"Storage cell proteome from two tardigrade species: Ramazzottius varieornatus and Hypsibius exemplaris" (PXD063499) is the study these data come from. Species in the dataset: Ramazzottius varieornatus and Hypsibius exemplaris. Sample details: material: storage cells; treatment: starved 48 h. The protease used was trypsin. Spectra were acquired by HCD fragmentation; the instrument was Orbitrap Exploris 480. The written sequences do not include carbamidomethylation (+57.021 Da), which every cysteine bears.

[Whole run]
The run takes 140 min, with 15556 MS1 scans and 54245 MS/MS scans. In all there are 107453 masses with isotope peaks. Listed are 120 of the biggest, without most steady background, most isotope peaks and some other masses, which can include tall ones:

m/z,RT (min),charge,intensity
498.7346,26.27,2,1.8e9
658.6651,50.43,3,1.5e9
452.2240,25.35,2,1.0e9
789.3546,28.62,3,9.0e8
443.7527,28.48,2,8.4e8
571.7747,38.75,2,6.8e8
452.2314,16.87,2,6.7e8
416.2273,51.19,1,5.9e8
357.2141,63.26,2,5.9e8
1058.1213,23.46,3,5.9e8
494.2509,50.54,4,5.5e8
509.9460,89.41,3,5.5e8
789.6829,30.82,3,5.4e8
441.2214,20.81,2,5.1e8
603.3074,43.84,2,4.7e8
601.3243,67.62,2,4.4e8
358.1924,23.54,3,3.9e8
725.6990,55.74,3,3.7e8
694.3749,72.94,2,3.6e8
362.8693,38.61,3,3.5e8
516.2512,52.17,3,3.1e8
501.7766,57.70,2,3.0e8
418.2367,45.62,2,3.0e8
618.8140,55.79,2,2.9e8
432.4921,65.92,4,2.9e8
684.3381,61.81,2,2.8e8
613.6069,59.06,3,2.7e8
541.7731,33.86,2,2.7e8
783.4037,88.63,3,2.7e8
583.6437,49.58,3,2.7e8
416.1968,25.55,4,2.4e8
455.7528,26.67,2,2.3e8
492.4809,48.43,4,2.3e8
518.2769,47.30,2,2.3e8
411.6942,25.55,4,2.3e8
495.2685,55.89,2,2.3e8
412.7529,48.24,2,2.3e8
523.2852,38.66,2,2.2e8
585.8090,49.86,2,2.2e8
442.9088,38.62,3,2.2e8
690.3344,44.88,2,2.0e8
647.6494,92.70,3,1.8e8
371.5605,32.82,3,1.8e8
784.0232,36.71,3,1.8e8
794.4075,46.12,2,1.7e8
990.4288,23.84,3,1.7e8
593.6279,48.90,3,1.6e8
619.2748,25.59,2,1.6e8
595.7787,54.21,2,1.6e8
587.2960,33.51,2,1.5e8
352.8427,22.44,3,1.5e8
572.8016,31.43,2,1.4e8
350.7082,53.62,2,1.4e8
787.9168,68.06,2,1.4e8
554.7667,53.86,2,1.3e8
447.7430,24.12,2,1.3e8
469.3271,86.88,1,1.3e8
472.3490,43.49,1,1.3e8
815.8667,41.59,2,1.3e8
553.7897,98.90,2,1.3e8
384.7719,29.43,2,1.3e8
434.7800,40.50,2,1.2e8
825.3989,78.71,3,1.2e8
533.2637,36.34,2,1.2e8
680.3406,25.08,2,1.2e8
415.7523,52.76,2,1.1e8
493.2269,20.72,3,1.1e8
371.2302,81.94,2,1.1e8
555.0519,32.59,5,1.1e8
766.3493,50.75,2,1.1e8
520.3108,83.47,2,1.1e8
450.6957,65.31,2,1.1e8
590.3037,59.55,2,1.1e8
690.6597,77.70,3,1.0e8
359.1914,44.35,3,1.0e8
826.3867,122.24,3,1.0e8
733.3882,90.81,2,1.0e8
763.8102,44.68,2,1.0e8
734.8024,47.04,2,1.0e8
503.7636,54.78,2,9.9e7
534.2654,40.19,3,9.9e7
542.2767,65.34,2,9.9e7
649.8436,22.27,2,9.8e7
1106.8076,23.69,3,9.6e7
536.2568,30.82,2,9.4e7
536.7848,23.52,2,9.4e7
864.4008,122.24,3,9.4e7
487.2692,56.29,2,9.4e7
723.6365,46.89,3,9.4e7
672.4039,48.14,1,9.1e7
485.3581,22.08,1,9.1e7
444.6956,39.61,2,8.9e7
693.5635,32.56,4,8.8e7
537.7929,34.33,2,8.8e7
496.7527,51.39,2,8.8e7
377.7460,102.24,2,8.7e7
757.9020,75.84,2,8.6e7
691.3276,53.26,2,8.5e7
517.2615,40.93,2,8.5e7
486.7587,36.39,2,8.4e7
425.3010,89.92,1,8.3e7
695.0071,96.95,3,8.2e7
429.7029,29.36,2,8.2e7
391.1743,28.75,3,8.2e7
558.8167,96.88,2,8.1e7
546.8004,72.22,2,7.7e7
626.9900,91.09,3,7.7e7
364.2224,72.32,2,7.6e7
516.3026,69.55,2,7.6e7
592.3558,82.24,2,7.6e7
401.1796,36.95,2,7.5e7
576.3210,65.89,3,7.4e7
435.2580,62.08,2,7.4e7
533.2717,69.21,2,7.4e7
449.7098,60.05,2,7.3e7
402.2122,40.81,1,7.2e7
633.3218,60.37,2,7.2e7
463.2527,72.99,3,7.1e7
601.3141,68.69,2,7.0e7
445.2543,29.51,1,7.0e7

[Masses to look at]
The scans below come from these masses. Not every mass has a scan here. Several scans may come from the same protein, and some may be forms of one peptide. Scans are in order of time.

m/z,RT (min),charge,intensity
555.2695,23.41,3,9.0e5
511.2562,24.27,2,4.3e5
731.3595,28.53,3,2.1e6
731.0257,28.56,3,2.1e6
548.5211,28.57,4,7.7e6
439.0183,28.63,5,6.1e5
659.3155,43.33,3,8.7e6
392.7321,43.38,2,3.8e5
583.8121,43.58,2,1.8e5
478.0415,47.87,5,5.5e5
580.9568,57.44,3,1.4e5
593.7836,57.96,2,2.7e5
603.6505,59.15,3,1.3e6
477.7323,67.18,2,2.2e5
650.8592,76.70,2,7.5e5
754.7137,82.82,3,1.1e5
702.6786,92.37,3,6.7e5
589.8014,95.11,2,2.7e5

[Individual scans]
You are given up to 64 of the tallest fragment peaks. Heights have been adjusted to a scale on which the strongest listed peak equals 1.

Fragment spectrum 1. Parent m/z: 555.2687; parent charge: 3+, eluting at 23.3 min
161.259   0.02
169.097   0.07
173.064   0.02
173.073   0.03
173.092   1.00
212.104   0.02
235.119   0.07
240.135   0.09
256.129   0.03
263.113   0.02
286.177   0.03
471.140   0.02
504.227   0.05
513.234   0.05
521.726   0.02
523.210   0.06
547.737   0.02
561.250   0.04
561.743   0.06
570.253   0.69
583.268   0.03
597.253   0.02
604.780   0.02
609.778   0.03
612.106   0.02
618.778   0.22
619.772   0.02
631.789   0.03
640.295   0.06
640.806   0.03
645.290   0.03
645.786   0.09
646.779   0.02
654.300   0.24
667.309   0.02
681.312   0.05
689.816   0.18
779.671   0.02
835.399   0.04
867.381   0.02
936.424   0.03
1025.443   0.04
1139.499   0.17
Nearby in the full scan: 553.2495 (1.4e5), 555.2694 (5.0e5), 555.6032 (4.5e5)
Suggested sequence: PHHTHEQSANPAALPG
Confidence: 99%
Runners-up: n/a
Source protein: Uncharacterized protein (RvY_12774-1, A0A1D1VKN4)
Assignments:
161.259   0.02 unassigned
169.097   0.07 internal-PA
173.064   0.02 unassigned
173.073   0.03 unassigned
173.092   1.00 y2
212.104   0.02 internal-NP
235.119   0.07 b2
240.135   0.09 internal-PAA
256.129   0.03 unassigned
263.113   0.02 unassigned
286.177   0.03 y3
471.140   0.02 unassigned
504.227   0.05 b9-H2O^2
513.234   0.05 b9^2
521.726   0.02 unassigned
523.210   0.06 unassigned
547.737   0.02 unassigned
561.250   0.04 b10-H2O^2
561.743   0.06 b10-NH3^2
570.253   0.69 b10^2
583.268   0.03 unassigned
597.253   0.02 unassigned
604.780   0.02 unassigned
609.778   0.03 b11-H2O^2
612.106   0.02 unassigned
618.778   0.22 b11^2
619.772   0.02 unassigned
631.789   0.03 unassigned
640.295   0.06 unassigned
640.806   0.03 unassigned
645.290   0.03 b12-H2O^2
645.786   0.09 b12-NH3^2
646.779   0.02 unassigned
654.300   0.24 b12^2
667.309   0.02 unassigned
681.312   0.05 unassigned
689.816   0.18 b13^2
779.671   0.02 unassigned
835.399   0.04 unassigned
867.381   0.02 b7
936.424   0.03 unassigned
1025.443   0.04 unassigned
1139.499   0.17 b10

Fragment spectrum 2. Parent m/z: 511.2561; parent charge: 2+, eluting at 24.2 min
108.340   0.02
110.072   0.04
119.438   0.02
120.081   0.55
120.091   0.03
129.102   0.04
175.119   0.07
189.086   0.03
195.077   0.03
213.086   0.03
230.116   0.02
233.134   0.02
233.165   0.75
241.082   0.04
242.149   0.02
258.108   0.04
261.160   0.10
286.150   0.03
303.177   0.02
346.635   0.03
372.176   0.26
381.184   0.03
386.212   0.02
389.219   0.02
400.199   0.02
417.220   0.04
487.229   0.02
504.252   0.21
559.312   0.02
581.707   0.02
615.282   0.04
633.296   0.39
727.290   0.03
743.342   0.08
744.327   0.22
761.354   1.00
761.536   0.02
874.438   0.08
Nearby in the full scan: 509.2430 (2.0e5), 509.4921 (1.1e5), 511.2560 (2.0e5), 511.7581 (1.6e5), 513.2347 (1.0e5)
Suggested sequence: FIQESNQR
Confidence: 99%
Runners-up: n/a
Source protein: ATP synthase subunit d, mitochondrial (RvY_18501-1, A0A1D1W7I6)
Assignments:
108.340   0.02 unassigned
110.072   0.04 unassigned
119.438   0.02 unassigned
120.081   0.55 imm F
120.091   0.03 unassigned
129.102   0.04 unassigned
175.119   0.07 y1
189.086   0.03 unassigned
195.077   0.03 unassigned
213.086   0.03 unassigned
230.116   0.02 unassigned
233.134   0.02 unassigned
233.165   0.75 a2
241.082   0.04 unassigned
242.149   0.02 internal-IQ
258.108   0.04 internal-QE
261.160   0.10 b2
286.150   0.03 y2-NH3
303.177   0.02 y2
346.635   0.03 unassigned
372.176   0.26 y6-H2O^2
381.184   0.03 y6^2
386.212   0.02 unassigned
389.219   0.02 b3
400.199   0.02 unassigned
417.220   0.04 y3
487.229   0.02 y4-NH3
504.252   0.21 y4
559.312   0.02 unassigned
581.707   0.02 unassigned
615.282   0.04 y5-H2O
633.296   0.39 y5
727.290   0.03 unassigned
743.342   0.08 y6-H2O
744.327   0.22 y6-NH3
761.354   1.00 y6
761.536   0.02 unassigned
874.438   0.08 y7

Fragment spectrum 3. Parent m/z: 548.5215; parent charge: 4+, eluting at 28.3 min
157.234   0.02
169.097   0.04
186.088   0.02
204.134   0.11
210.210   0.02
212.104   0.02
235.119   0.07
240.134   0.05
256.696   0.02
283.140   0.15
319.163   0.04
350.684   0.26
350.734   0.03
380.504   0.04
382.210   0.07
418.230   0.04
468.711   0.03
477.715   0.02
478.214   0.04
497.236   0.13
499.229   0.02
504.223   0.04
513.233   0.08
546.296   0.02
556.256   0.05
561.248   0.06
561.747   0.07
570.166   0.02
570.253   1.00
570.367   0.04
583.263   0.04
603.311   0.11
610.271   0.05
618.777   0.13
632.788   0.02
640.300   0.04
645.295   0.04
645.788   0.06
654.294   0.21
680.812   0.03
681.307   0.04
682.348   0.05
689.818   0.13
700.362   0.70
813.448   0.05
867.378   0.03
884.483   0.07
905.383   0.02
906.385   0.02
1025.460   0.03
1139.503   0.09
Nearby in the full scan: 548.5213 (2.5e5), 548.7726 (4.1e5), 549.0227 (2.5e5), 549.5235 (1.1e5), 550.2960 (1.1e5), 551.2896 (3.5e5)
Against scan 1, the neutral mass is about 527.27 Da heavier. The peaks in common include scan 1's b2, b7, b9^2, b10, b10^2, b11^2, b12^2 and b13^2. Shifted by that mass: that scan's y2 to 700.362 (y7 here), y3 to 813.448 (y8 here).
Suggested sequence: PHHTHEQSANPAALPGQVDGK
Confidence: 99%
Runners-up: n/a
Source protein: Uncharacterized protein (RvY_12774-1, A0A1D1VKN4)
Assignments:
157.234   0.02 unassigned
169.097   0.04 internal-PA
186.088   0.02 internal-AN
204.134   0.11 y2
210.210   0.02 unassigned
212.104   0.02 internal-NP
235.119   0.07 b2
240.134   0.05 internal-PAA
256.696   0.02 unassigned
283.140   0.15 internal-ANP
319.163   0.04 y3
350.684   0.26 y7^2
350.734   0.03 unassigned
380.504   0.04 b10^3
382.210   0.07 internal-PGQV
418.230   0.04 y4
468.711   0.03 b8-H2O^2
477.715   0.02 b8^2
478.214   0.04 unassigned
497.236   0.13 internal-PGQVD
499.229   0.02 unassigned
504.223   0.04 b9-H2O^2
513.233   0.08 b9^2
546.296   0.02 y5
556.256   0.05 unassigned
561.248   0.06 b10-H2O^2
561.747   0.07 b10-NH3^2
570.166   0.02 unassigned
570.253   1.00 b10^2
570.367   0.04 unassigned
583.263   0.04 unassigned
603.311   0.11 y6
610.271   0.05 b11-NH3^2
618.777   0.13 b11^2
632.788   0.02 unassigned
640.300   0.04 unassigned
645.295   0.04 b12-H2O^2
645.788   0.06 b12-NH3^2
654.294   0.21 b12^2
680.812   0.03 b13-H2O^2
681.307   0.04 b13-NH3^2
682.348   0.05 y7-H2O
689.818   0.13 b13^2
700.362   0.70 y7
813.448   0.05 y8
867.378   0.03 b7
884.483   0.07 y9
905.383   0.02 unassigned
906.385   0.02 unassigned
1025.460   0.03 b9
1139.503   0.09 b10

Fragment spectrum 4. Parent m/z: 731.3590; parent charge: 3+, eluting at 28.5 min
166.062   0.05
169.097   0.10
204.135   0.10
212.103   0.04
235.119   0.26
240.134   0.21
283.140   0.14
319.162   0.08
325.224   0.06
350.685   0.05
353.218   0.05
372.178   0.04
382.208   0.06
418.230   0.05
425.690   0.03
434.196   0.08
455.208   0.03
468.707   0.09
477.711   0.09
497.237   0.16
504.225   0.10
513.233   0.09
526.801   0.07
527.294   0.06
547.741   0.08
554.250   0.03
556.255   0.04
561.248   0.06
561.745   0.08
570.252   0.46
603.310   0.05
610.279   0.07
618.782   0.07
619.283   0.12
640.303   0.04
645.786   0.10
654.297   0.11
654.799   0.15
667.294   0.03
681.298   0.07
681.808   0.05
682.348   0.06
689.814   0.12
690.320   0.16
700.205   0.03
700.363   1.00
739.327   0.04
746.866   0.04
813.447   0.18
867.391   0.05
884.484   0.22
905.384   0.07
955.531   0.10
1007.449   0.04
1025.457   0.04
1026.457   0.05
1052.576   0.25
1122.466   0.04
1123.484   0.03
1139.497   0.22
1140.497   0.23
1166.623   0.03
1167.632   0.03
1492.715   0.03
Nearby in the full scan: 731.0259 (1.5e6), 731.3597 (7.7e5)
Suggested sequence: PHHTHEQSANPAALPGQVDGK via the M+1 peak
Confidence: 99%
Runners-up: n/a
Source protein: Uncharacterized protein (RvY_12774-1, A0A1D1VKN4)
Assignments:
166.062   0.05 unassigned
169.097   0.10 internal-PA
204.135   0.10 y2
212.103   0.04 internal-NP
235.119   0.26 b2
240.134   0.21 internal-PAA
283.140   0.14 internal-ANP
319.162   0.08 y3
325.224   0.06 unassigned
350.685   0.05 y7^2
353.218   0.05 internal-PAAL
372.178   0.04 b3
382.208   0.06 internal-PGQV
418.230   0.05 y4
425.690   0.03 unassigned
434.196   0.08 b7^2
455.208   0.03 unassigned
468.707   0.09 b8-H2O^2
477.711   0.09 b8^2
497.237   0.16 internal-PGQVD
504.225   0.10 b9-H2O^2
513.233   0.09 b9^2
526.801   0.07 unassigned
527.294   0.06 unassigned
547.741   0.08 unassigned
554.250   0.03 unassigned
556.255   0.04 unassigned
561.248   0.06 b10-H2O^2
561.745   0.08 b10-NH3^2
570.252   0.46 b10^2
603.310   0.05 y6
610.279   0.07 b5
618.782   0.07 b11^2
619.283   0.12 b11^2 isotope
640.303   0.04 unassigned
645.786   0.10 b12-NH3^2
654.297   0.11 b12^2
654.799   0.15 b12^2 isotope
667.294   0.03 unassigned
681.298   0.07 b13-NH3^2
681.808   0.05 unassigned
682.348   0.06 y7-H2O
689.814   0.12 b13^2
690.320   0.16 b13^2 isotope
700.205   0.03 unassigned
700.363   1.00 y7
739.327   0.04 b6
746.866   0.04 unassigned
813.447   0.18 y8
867.391   0.05 b7
884.484   0.22 y9
905.384   0.07 unassigned
955.531   0.10 unassigned
1007.449   0.04 b9-H2O
1025.457   0.04 b9
1026.457   0.05 b9 isotope
1052.576   0.25 y11
1122.466   0.04 b10-NH3
1123.484   0.03 unassigned
1139.497   0.22 b10
1140.497   0.23 b10 isotope
1166.623   0.03 y12
1167.632   0.03 y12 isotope
1492.715   0.03 unassigned

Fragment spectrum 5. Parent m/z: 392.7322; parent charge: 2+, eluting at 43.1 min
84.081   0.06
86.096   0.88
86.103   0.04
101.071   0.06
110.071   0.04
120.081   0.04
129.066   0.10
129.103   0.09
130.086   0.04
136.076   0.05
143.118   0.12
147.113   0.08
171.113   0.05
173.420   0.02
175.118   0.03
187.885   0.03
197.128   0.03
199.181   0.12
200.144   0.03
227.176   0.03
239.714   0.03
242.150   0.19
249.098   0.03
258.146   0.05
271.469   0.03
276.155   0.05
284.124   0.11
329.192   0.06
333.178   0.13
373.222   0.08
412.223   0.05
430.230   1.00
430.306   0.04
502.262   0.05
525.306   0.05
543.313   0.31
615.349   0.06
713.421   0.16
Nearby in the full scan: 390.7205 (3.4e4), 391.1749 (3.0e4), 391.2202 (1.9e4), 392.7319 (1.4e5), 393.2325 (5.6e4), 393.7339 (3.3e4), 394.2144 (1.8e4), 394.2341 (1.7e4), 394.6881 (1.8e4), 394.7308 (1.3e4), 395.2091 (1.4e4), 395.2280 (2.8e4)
Suggested sequence: AGIIPGEK
Confidence: 99%
Runners-up: n/a
Source protein: ATP synthase subunit d, mitochondrial (RvY_18501-1, A0A1D1W7I6)
Assignments:
84.081   0.06 imm K-NH3
86.096   0.88 imm L/I
86.103   0.04 unassigned
101.071   0.06 a2
110.071   0.04 unassigned
120.081   0.04 unassigned
129.066   0.10 b2
129.103   0.09 y1-H2O
130.086   0.04 y1-NH3
136.076   0.05 unassigned
143.118   0.12 internal-GI-CO
147.113   0.08 y1
171.113   0.05 internal-GI
173.420   0.02 unassigned
175.118   0.03 unassigned
187.885   0.03 unassigned
197.128   0.03 unassigned
199.181   0.12 internal-II-CO
200.144   0.03 unassigned
227.176   0.03 internal-II
239.714   0.03 unassigned
242.150   0.19 b3
249.098   0.03 unassigned
258.146   0.05 y2-H2O
271.469   0.03 unassigned
276.155   0.05 y2
284.124   0.11 internal-PGE
329.192   0.06 unassigned
333.178   0.13 y3
373.222   0.08 unassigned
412.223   0.05 y4-H2O
430.230   1.00 y4
430.306   0.04 unassigned
502.262   0.05 unassigned
525.306   0.05 y5-H2O
543.313   0.31 y5
615.349   0.06 unassigned
713.421   0.16 y7

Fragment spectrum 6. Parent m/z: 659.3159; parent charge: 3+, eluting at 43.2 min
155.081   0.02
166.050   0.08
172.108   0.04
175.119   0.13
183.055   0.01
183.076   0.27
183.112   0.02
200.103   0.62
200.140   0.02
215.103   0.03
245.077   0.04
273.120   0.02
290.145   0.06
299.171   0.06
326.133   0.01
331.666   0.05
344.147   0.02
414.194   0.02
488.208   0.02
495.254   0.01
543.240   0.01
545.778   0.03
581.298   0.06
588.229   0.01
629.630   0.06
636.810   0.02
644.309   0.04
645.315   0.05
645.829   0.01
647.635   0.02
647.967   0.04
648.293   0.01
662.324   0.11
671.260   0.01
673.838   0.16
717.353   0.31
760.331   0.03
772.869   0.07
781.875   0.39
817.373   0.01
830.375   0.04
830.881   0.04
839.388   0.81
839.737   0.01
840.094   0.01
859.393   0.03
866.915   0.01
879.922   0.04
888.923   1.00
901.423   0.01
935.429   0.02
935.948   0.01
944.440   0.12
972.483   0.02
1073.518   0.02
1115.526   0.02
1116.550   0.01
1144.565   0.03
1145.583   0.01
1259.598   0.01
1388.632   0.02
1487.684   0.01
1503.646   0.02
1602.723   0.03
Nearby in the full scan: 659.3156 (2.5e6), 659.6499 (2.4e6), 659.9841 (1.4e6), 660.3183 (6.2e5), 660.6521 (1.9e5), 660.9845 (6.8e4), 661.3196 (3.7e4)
Suggested sequence: AQVDESGQATLVDSREDR
Confidence: 99%
Runners-up: n/a
Source protein: Uncharacterized protein (RvY_12774-1, A0A1D1VKN4)
Assignments:
155.081   0.02 unassigned
166.050   0.08 unassigned
172.108   0.04 a2
175.119   0.13 y1
183.055   0.01 unassigned
183.076   0.27 b2-NH3
183.112   0.02 unassigned
200.103   0.62 b2
200.140   0.02 unassigned
215.103   0.03 internal-VD
245.077   0.04 internal-DE
273.120   0.02 y2-NH3
290.145   0.06 y2
299.171   0.06 b3
326.133   0.01 internal-VDE-H2O
331.666   0.05 y5^2
344.147   0.02 internal-VDE
414.194   0.02 b4
488.208   0.02 internal-DSRE
495.254   0.01 y8^2
543.240   0.01 b5
545.778   0.03 y9^2
581.298   0.06 y10^2
588.229   0.01 unassigned
629.630   0.06 unassigned
636.810   0.02 y11-NH3^2
644.309   0.04 y5-H2O
645.315   0.05 unassigned
645.829   0.01 unassigned
647.635   0.02 unassigned
647.967   0.04 unassigned
648.293   0.01 unassigned
662.324   0.11 y5
671.260   0.01 unassigned
673.838   0.16 y12^2
717.353   0.31 y13^2
760.331   0.03 unassigned
772.869   0.07 y14-H2O^2
781.875   0.39 y14^2
817.373   0.01 unassigned
830.375   0.04 y15-H2O^2
830.881   0.04 y15-NH3^2
839.388   0.81 y15^2
839.737   0.01 unassigned
840.094   0.01 unassigned
859.393   0.03 y7-NH3
866.915   0.01 unassigned
879.922   0.04 y16-H2O^2
888.923   1.00 y16^2
901.423   0.01 unassigned
935.429   0.02 unassigned
935.948   0.01 unassigned
944.440   0.12 y17-NH3^2
972.483   0.02 y8-NH3
1073.518   0.02 y9-NH3
1115.526   0.02 unassigned
1116.550   0.01 unassigned
1144.565   0.03 y10-NH3
1145.583   0.01 unassigned
1259.598   0.01 unassigned
1388.632   0.02 unassigned
1487.684   0.01 unassigned
1503.646   0.02 unassigned
1602.723   0.03 unassigned

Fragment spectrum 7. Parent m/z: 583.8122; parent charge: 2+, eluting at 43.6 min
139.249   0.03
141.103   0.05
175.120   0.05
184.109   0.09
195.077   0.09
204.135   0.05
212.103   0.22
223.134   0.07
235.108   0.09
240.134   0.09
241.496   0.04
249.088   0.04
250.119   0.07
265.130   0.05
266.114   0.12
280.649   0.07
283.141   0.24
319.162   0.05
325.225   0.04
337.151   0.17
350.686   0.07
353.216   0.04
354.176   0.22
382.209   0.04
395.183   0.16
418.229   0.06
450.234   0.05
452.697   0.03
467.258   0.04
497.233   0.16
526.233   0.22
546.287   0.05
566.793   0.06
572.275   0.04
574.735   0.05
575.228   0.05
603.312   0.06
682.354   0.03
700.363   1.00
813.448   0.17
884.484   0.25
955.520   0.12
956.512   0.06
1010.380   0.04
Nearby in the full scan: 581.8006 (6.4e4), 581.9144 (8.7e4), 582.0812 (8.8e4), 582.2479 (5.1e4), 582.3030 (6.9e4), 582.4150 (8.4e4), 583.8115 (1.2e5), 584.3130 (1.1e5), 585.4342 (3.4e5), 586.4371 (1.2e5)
Relative to scan 3, the neutral mass is about 1024.45 Da lighter. The peaks in common include that scan's y3, y4, y5, y6, y7, y7^2, y8 and y9.
Suggested sequence: NPAALPGQVDGK
Confidence: 99%
Runners-up: n/a
Source protein: Uncharacterized protein (RvY_12774-1, A0A1D1VKN4)
Assignments:
139.249   0.03 unassigned
141.103   0.05 unassigned
175.120   0.05 unassigned
184.109   0.09 a2
195.077   0.09 b2-NH3
204.135   0.05 y2
212.103   0.22 b2
223.134   0.07 unassigned
235.108   0.09 unassigned
240.134   0.09 internal-PAA
241.496   0.04 unassigned
249.088   0.04 unassigned
250.119   0.07 unassigned
265.130   0.05 b3-H2O
266.114   0.12 b3-NH3
280.649   0.07 unassigned
283.141   0.24 b3
319.162   0.05 y3
325.225   0.04 unassigned
337.151   0.17 b4-NH3
350.686   0.07 y7^2
353.216   0.04 internal-PAAL
354.176   0.22 b4
382.209   0.04 internal-PGQV
395.183   0.16 unassigned
418.229   0.06 y4
450.234   0.05 b5-NH3
452.697   0.03 unassigned
467.258   0.04 b5
497.233   0.16 internal-PGQVD
526.233   0.22 unassigned
546.287   0.05 y5
566.793   0.06 unassigned
572.275   0.04 unassigned
574.735   0.05 unassigned
575.228   0.05 unassigned
603.312   0.06 y6
682.354   0.03 y7-H2O
700.363   1.00 y7
813.448   0.17 y8
884.484   0.25 y9
955.520   0.12 y10
956.512   0.06 unassigned
1010.380   0.04 unassigned

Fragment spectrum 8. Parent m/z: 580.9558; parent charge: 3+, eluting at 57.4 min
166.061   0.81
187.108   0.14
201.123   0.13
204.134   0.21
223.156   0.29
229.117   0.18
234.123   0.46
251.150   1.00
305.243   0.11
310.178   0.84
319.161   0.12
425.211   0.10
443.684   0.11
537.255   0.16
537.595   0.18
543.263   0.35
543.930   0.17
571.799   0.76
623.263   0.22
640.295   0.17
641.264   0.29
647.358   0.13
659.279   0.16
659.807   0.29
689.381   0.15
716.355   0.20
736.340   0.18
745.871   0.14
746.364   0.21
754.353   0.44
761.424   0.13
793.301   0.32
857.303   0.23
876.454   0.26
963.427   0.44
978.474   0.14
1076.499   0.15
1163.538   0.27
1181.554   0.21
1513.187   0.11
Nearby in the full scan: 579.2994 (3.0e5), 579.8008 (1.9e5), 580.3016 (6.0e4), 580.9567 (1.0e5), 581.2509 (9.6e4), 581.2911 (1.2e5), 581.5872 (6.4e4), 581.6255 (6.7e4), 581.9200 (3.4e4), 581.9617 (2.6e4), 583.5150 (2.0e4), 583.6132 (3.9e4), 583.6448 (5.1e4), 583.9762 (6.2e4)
Suggested sequence: IHLDVSIGEHTNDYK
Confidence: 95%
Runners-up: n/a
Source protein: GOLD domain-containing protein (RvY_05913-1, A0A1D1UWR3)
Assignments:
166.061   0.81 unassigned
187.108   0.14 unassigned
201.123   0.13 unassigned
204.134   0.21 unassigned
223.156   0.29 a2
229.117   0.18 unassigned
234.123   0.46 unassigned
251.150   1.00 b2
305.243   0.11 unassigned
310.178   0.84 y2
319.161   0.12 unassigned
425.211   0.10 y3
443.684   0.11 unassigned
537.255   0.16 unassigned
537.595   0.18 unassigned
543.263   0.35 y14^3
543.930   0.17 unassigned
571.799   0.76 unassigned
623.263   0.22 y5-NH3
640.295   0.17 y5
641.264   0.29 unassigned
647.358   0.13 b6-H2O
659.279   0.16 unassigned
659.807   0.29 unassigned
689.381   0.15 unassigned
716.355   0.20 b13^2
736.340   0.18 unassigned
745.871   0.14 y13^2
746.364   0.21 unassigned
754.353   0.44 unassigned
761.424   0.13 unassigned
793.301   0.32 unassigned
857.303   0.23 unassigned
876.454   0.26 unassigned
963.427   0.44 y8
978.474   0.14 unassigned
1076.499   0.15 y9
1163.538   0.27 y10
1181.554   0.21 unassigned
1513.187   0.11 unassigned

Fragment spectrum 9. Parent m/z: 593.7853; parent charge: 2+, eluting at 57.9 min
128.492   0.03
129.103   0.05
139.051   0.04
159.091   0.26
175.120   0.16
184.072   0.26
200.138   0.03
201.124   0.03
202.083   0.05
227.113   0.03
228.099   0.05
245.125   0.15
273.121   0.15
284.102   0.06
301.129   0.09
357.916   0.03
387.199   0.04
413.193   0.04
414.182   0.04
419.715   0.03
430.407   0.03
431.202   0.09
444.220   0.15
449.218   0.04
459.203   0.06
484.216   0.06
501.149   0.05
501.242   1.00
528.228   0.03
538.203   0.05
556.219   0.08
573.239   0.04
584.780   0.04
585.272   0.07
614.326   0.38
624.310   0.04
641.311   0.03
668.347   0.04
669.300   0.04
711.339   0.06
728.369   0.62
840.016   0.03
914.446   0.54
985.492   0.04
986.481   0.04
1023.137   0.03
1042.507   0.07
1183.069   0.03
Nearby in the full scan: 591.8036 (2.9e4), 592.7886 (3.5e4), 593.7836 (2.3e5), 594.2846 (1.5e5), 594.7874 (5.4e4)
Suggested sequence: GSGAWNIGGPDR
Confidence: 99%
Runners-up: n/a
Source protein: ATP synthase subunit d, mitochondrial (RvY_18501-1, A0A1D1W7I6)
Assignments:
128.492   0.03 unassigned
129.103   0.05 unassigned
139.051   0.04 unassigned
159.091   0.26 imm W
175.120   0.16 y1
184.072   0.26 b3-H2O
200.138   0.03 unassigned
201.124   0.03 unassigned
202.083   0.05 b3
227.113   0.03 unassigned
228.099   0.05 unassigned
245.125   0.15 a4
273.121   0.15 b4
284.102   0.06 unassigned
301.129   0.09 internal-WN
357.916   0.03 unassigned
387.199   0.04 y3
413.193   0.04 unassigned
414.182   0.04 unassigned
419.715   0.03 unassigned
430.407   0.03 unassigned
431.202   0.09 a5
444.220   0.15 y4
449.218   0.04 y8-NH3^2
459.203   0.06 b5
484.216   0.06 y5-NH3
501.149   0.05 unassigned
501.242   1.00 y5
528.228   0.03 unassigned
538.203   0.05 unassigned
556.219   0.08 b6-NH3
573.239   0.04 b6
584.780   0.04 prec-H2O^2
585.272   0.07 prec-NH3^2
614.326   0.38 y6
624.310   0.04 unassigned
641.311   0.03 unassigned
668.347   0.04 unassigned
669.300   0.04 b7-NH3
711.339   0.06 y7-NH3
728.369   0.62 y7
840.016   0.03 unassigned
914.446   0.54 y8
985.492   0.04 y9
986.481   0.04 unassigned
1023.137   0.03 unassigned
1042.507   0.07 y10
1183.069   0.03 unassigned

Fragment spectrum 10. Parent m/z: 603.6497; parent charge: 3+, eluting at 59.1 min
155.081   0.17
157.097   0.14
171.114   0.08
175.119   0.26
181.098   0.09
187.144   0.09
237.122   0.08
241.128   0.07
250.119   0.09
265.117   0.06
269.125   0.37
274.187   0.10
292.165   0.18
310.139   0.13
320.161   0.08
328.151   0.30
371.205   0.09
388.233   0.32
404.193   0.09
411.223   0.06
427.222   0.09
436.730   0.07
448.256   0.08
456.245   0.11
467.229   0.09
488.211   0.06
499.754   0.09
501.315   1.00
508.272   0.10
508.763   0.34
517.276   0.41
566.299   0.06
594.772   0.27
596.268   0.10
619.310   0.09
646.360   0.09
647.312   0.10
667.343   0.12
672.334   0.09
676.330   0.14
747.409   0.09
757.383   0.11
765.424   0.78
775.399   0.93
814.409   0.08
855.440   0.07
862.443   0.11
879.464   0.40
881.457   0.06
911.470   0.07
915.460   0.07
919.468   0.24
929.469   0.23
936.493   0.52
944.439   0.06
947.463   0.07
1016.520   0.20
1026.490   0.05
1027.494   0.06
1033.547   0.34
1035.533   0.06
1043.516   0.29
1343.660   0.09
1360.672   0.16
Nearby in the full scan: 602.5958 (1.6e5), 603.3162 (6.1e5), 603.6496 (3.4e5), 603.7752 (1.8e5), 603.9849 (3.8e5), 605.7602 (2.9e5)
Suggested sequence: no reliable match
Some peaks fit a peptide that may have been co-isolated: VGYKPTEPGNYTLNVR (3+, m/z 603.32): b2 157.097, y1 175.119, y2 274.187, b3 320.161, y3 388.233, b4 448.256, y4 501.315, b6 646.360, y6 765.424, b7 775.399, y7 879.464, b9 929.469, y8 936.493, y9 1033.547, b10 1043.516

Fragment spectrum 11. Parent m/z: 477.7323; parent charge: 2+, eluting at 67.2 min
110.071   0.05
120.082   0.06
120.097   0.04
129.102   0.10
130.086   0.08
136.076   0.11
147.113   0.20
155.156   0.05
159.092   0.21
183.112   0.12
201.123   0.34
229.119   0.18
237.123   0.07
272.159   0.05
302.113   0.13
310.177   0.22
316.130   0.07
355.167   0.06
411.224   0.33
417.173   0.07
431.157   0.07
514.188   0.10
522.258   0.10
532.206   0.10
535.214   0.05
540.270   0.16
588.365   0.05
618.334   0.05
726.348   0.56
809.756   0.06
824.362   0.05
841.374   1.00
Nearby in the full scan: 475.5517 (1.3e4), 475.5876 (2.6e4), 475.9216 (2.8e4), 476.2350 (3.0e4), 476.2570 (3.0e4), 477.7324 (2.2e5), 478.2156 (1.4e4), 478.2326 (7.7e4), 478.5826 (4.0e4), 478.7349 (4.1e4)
Suggested sequence: IDWETYK
Confidence: 99%
Runners-up: n/a
Source protein: ATP synthase subunit d, mitochondrial (RvY_18501-1, A0A1D1W7I6)
Assignments:
110.071   0.05 unassigned
120.082   0.06 unassigned
120.097   0.04 unassigned
129.102   0.10 y1-H2O
130.086   0.08 y1-NH3
136.076   0.11 imm Y
147.113   0.20 y1
155.156   0.05 unassigned
159.092   0.21 imm W
183.112   0.12 unassigned
201.123   0.34 a2
229.119   0.18 b2
237.123   0.07 unassigned
272.159   0.05 unassigned
302.113   0.13 internal-DW
310.177   0.22 y2
316.130   0.07 internal-WE
355.167   0.06 y5-NH3^2
411.224   0.33 y3
417.173   0.07 unassigned
431.157   0.07 internal-DWE
514.188   0.10 unassigned
522.258   0.10 y4-H2O
532.206   0.10 internal-DWET
535.214   0.05 unassigned
540.270   0.16 y4
588.365   0.05 unassigned
618.334   0.05 unassigned
726.348   0.56 y5
809.756   0.06 unassigned
824.362   0.05 unassigned
841.374   1.00 y6

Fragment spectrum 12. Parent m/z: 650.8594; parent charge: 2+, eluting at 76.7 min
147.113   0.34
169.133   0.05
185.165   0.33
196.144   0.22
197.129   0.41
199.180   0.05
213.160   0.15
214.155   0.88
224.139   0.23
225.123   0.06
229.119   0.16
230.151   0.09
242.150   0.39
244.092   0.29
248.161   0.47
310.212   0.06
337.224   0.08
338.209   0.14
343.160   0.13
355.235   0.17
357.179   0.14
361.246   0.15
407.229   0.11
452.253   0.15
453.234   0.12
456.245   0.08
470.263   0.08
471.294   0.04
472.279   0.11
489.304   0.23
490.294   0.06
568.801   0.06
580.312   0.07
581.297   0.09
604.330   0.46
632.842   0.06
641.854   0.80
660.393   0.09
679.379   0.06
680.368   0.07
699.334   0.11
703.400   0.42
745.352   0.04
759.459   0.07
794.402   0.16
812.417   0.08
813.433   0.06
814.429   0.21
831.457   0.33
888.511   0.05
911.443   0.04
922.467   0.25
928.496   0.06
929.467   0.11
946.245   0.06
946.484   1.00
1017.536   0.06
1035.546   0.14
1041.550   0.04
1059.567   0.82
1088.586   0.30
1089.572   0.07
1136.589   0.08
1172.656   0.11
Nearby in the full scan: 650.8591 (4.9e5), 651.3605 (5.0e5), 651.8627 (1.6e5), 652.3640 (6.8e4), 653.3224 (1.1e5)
Suggested sequence: QLLDQVDQITK
Confidence: 99%
Runners-up: n/a
Source protein: GOLD domain-containing protein (RvY_05913-1, A0A1D1UWR3)
Assignments:
147.113   0.34 y1
169.133   0.05 unassigned
185.165   0.33 unassigned
196.144   0.22 unassigned
197.129   0.41 unassigned
199.180   0.05 unassigned
213.160   0.15 unassigned
214.155   0.88 a2
224.139   0.23 b2-H2O
225.123   0.06 b2-NH3
229.119   0.16 internal-LD
230.151   0.09 y2-H2O
242.150   0.39 b2
244.092   0.29 internal-DQ
248.161   0.47 y2
310.212   0.06 unassigned
337.224   0.08 b3-H2O
338.209   0.14 b3-NH3
343.160   0.13 internal-DQV
355.235   0.17 b3
357.179   0.14 internal-LDQ
361.246   0.15 y3
407.229   0.11 y7-H2O^2
452.253   0.15 b4-H2O
453.234   0.12 b4-NH3
456.245   0.08 internal-LDQV
470.263   0.08 b4
471.294   0.04 y4-H2O
472.279   0.11 y4-NH3
489.304   0.23 y4
490.294   0.06 unassigned
568.801   0.06 unassigned
580.312   0.07 b5-H2O
581.297   0.09 b5-NH3
604.330   0.46 y5
632.842   0.06 unassigned
641.854   0.80 prec-H2O^2
660.393   0.09 unassigned
679.379   0.06 b6-H2O
680.368   0.07 b6-NH3
699.334   0.11 unassigned
703.400   0.42 y6
745.352   0.04 unassigned
759.459   0.07 unassigned
794.402   0.16 b7-H2O
812.417   0.08 b7
813.433   0.06 unassigned
814.429   0.21 y7-NH3
831.457   0.33 y7
888.511   0.05 unassigned
911.443   0.04 unassigned
922.467   0.25 b8-H2O
928.496   0.06 unassigned
929.467   0.11 y8-NH3
946.245   0.06 unassigned
946.484   1.00 y8
1017.536   0.06 unassigned
1035.546   0.14 b9-H2O
1041.550   0.04 y9-H2O
1059.567   0.82 y9
1088.586   0.30 unassigned
1089.572   0.07 unassigned
1136.589   0.08 b10-H2O
1172.656   0.11 y10

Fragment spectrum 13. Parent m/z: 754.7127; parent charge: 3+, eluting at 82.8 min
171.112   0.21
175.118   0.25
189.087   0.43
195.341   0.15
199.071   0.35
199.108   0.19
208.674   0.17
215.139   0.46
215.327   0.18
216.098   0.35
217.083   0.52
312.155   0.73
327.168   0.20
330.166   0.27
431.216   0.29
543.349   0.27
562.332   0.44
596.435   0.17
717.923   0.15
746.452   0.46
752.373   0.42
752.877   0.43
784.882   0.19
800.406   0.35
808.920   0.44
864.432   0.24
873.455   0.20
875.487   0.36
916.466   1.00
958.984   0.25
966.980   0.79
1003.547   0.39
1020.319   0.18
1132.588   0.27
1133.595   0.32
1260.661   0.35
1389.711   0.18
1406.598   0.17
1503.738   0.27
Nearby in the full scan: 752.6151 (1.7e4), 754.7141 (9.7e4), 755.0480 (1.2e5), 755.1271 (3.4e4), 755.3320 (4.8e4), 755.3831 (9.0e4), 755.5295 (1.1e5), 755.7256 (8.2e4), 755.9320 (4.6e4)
Suggested sequence: DTLTSQIDQQEQEALASTKR
Confidence: 99%
Runners-up: n/a
Source protein: ATP synthase subunit d, mitochondrial (RvY_18501-1, A0A1D1W7I6)
Assignments:
171.112   0.21 unassigned
175.118   0.25 y1
189.087   0.43 a2
195.341   0.15 unassigned
199.071   0.35 b2-H2O
199.108   0.19 unassigned
208.674   0.17 unassigned
215.139   0.46 internal-TL
215.327   0.18 unassigned
216.098   0.35 internal-SQ
217.083   0.52 b2
312.155   0.73 b3-H2O
327.168   0.20 unassigned
330.166   0.27 b3
431.216   0.29 b4
543.349   0.27 unassigned
562.332   0.44 y5
596.435   0.17 unassigned
717.923   0.15 unassigned
746.452   0.46 y7
752.373   0.42 y13^2
752.877   0.43 y13^2 isotope
784.882   0.19 unassigned
800.406   0.35 y14-NH3^2
808.920   0.44 y14^2
864.432   0.24 y15-NH3^2
873.455   0.20 unassigned
875.487   0.36 y8
916.466   1.00 y16^2
958.984   0.25 unassigned
966.980   0.79 y17^2
1003.547   0.39 y9
1020.319   0.18 unassigned
1132.588   0.27 y10
1133.595   0.32 y10 isotope
1260.661   0.35 y11
1389.711   0.18 unassigned
1406.598   0.17 unassigned
1503.738   0.27 y13

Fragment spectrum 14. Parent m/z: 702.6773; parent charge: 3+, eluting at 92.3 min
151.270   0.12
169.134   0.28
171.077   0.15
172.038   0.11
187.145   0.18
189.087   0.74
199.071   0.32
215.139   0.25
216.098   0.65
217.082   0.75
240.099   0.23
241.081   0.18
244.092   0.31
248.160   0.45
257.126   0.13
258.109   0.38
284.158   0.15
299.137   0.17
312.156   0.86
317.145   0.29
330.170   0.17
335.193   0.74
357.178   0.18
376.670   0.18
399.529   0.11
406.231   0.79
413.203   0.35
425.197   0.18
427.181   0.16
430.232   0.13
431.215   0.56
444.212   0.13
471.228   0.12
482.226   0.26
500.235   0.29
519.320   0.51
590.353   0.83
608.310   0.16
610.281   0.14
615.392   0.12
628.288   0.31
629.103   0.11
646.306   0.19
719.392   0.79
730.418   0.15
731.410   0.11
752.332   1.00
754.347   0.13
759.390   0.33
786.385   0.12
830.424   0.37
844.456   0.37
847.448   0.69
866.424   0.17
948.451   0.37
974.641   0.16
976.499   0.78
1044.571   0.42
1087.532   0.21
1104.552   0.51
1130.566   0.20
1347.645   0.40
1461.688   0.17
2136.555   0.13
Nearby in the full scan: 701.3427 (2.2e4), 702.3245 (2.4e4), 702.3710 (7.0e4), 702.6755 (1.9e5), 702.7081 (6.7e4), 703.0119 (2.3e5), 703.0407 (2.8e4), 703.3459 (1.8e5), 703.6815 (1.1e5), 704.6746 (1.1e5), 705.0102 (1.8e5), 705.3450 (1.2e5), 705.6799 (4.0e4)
Against scan 13, the neutral mass is about 156.11 Da lighter. Recurring here: scan 13's b2, b3 and b4. Moved by the same mass: that scan's y5 to 406.231 (y4 here), y7 to 590.353 (y6 here), y8 to 719.392 (y7 here), y9 to 847.448 (y8 here), y10 to 976.499 (y9 here).
Suggested sequence: DTLTSQIDQQEQEALASTK
Confidence: 99%
Runners-up: n/a
Source protein: ATP synthase subunit d, mitochondrial (RvY_18501-1, A0A1D1W7I6)
Assignments:
151.270   0.12 unassigned
169.134   0.28 unassigned
171.077   0.15 unassigned
172.038   0.11 unassigned
187.145   0.18 internal-TL-CO
189.087   0.74 a2
199.071   0.32 b2-H2O
215.139   0.25 internal-TL
216.098   0.65 internal-SQ
217.082   0.75 b2
240.099   0.23 internal-QE-H2O
241.081   0.18 unassigned
244.092   0.31 internal-DQ
248.160   0.45 y2
257.126   0.13 internal-QQ
258.109   0.38 internal-QE
284.158   0.15 unassigned
299.137   0.17 internal-TSQ-H2O
312.156   0.86 b3-H2O
317.145   0.29 internal-TSQ
330.170   0.17 b3
335.193   0.74 y3
357.178   0.18 internal-QID
376.670   0.18 unassigned
399.529   0.11 unassigned
406.231   0.79 y4
413.203   0.35 b4-H2O
425.197   0.18 unassigned
427.181   0.16 unassigned
430.232   0.13 internal-LTSQ
431.215   0.56 b4
444.212   0.13 internal-SQID
471.228   0.12 unassigned
482.226   0.26 unassigned
500.235   0.29 b5-H2O
519.320   0.51 y5
590.353   0.83 y6
608.310   0.16 unassigned
610.281   0.14 unassigned
615.392   0.12 unassigned
628.288   0.31 b6-H2O
629.103   0.11 unassigned
646.306   0.19 b6
719.392   0.79 y7
730.418   0.15 unassigned
731.410   0.11 unassigned
752.332   1.00 unassigned
754.347   0.13 unassigned
759.390   0.33 b7
786.385   0.12 y14-NH3^2
830.424   0.37 y8-NH3
844.456   0.37 unassigned
847.448   0.69 y8
866.424   0.17 unassigned
948.451   0.37 unassigned
974.641   0.16 unassigned
976.499   0.78 y9
1044.571   0.42 unassigned
1087.532   0.21 y10-NH3
1104.552   0.51 y10
1130.566   0.20 unassigned
1347.645   0.40 y12
1461.688   0.17 unassigned
2136.555   0.13 unassigned

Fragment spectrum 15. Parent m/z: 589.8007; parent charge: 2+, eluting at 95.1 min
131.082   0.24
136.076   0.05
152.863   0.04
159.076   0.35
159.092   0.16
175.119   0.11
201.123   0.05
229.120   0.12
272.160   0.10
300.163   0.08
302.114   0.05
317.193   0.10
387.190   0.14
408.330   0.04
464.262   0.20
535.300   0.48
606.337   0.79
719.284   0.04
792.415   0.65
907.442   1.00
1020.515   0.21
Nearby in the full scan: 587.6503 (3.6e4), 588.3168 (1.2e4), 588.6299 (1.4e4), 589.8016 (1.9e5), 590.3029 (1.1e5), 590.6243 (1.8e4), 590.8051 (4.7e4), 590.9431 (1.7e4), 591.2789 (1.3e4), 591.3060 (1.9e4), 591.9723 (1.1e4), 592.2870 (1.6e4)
Suggested sequence: SAIDWAAFAAR
Confidence: 99%
Runners-up: n/a
Source protein: ATP synthase subunit d, mitochondrial (RvY_18501-1, A0A1D1W7I6)
Assignments:
131.082   0.24 a2
136.076   0.05 unassigned
152.863   0.04 unassigned
159.076   0.35 b2
159.092   0.16 imm W
175.119   0.11 y1
201.123   0.05 internal-ID-CO
229.120   0.12 internal-ID
272.160   0.10 b3
300.163   0.08 unassigned
302.114   0.05 internal-DW
317.193   0.10 y3
387.190   0.14 b4
408.330   0.04 unassigned
464.262   0.20 y4
535.300   0.48 y5
606.337   0.79 y6
719.284   0.04 unassigned
792.415   0.65 y7
907.442   1.00 y8
1020.515   0.21 unassigned

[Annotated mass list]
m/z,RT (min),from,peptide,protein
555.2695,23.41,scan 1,PHHTHEQSANPAALPG,Uncharacterized protein (A0A1D1VKN4)
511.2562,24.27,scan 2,FIQESNQR,"ATP synthase subunit d, mitochondrial (A0A1D1W7I6)"
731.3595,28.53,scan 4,PHHTHEQSANPAALPGQVDGK via the M+1 peak,Uncharacterized protein (A0A1D1VKN4)
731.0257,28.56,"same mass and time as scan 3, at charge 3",PHHTHEQSANPAALPGQVDGK,Uncharacterized protein (A0A1D1VKN4)
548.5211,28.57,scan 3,PHHTHEQSANPAALPGQVDGK,Uncharacterized protein (A0A1D1VKN4)
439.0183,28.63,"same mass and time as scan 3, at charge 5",PHHTHEQSANPAALPGQVDGK,Uncharacterized protein (A0A1D1VKN4)
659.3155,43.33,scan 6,AQVDESGQATLVDSREDR,Uncharacterized protein (A0A1D1VKN4)
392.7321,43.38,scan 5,AGIIPGEK,"ATP synthase subunit d, mitochondrial (A0A1D1W7I6)"
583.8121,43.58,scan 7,NPAALPGQVDGK,Uncharacterized protein (A0A1D1VKN4)
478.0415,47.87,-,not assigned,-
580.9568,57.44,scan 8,IHLDVSIGEHTNDYK,GOLD domain-containing protein (A0A1D1UWR3)
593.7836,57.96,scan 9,GSGAWNIGGPDR,"ATP synthase subunit d, mitochondrial (A0A1D1W7I6)"
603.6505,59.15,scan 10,not assigned,-
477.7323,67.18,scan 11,IDWETYK,"ATP synthase subunit d, mitochondrial (A0A1D1W7I6)"
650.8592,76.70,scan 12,QLLDQVDQITK,GOLD domain-containing protein (A0A1D1UWR3)
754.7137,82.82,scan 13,DTLTSQIDQQEQEALASTKR,"ATP synthase subunit d, mitochondrial (A0A1D1W7I6)"
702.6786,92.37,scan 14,DTLTSQIDQQEQEALASTK,"ATP synthase subunit d, mitochondrial (A0A1D1W7I6)"
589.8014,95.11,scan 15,SAIDWAAFAAR,"ATP synthase subunit d, mitochondrial (A0A1D1W7I6)"

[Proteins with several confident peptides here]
- Scans 1, 3, 4, 6 and 7: 4 peptides of Uncharacterized protein (RvY_12774-1, A0A1D1VKN4). These scans cover residues 2-22 and 32-49 of its 134 residues.
- Scans 2, 5, 9, 11, 13, 14 and 15: 7 peptides of ATP synthase subunit d, mitochondrial (RvY_18501-1, A0A1D1W7I6). These scans cover residues 9-19, 52-58, 84-111 and 164-183 of its 191 residues.
- Scans 8 and 12: 2 peptides of GOLD domain-containing protein (RvY_05913-1, A0A1D1UWR3). These scans cover residues 120-134 and 151-161 of its 216 residues.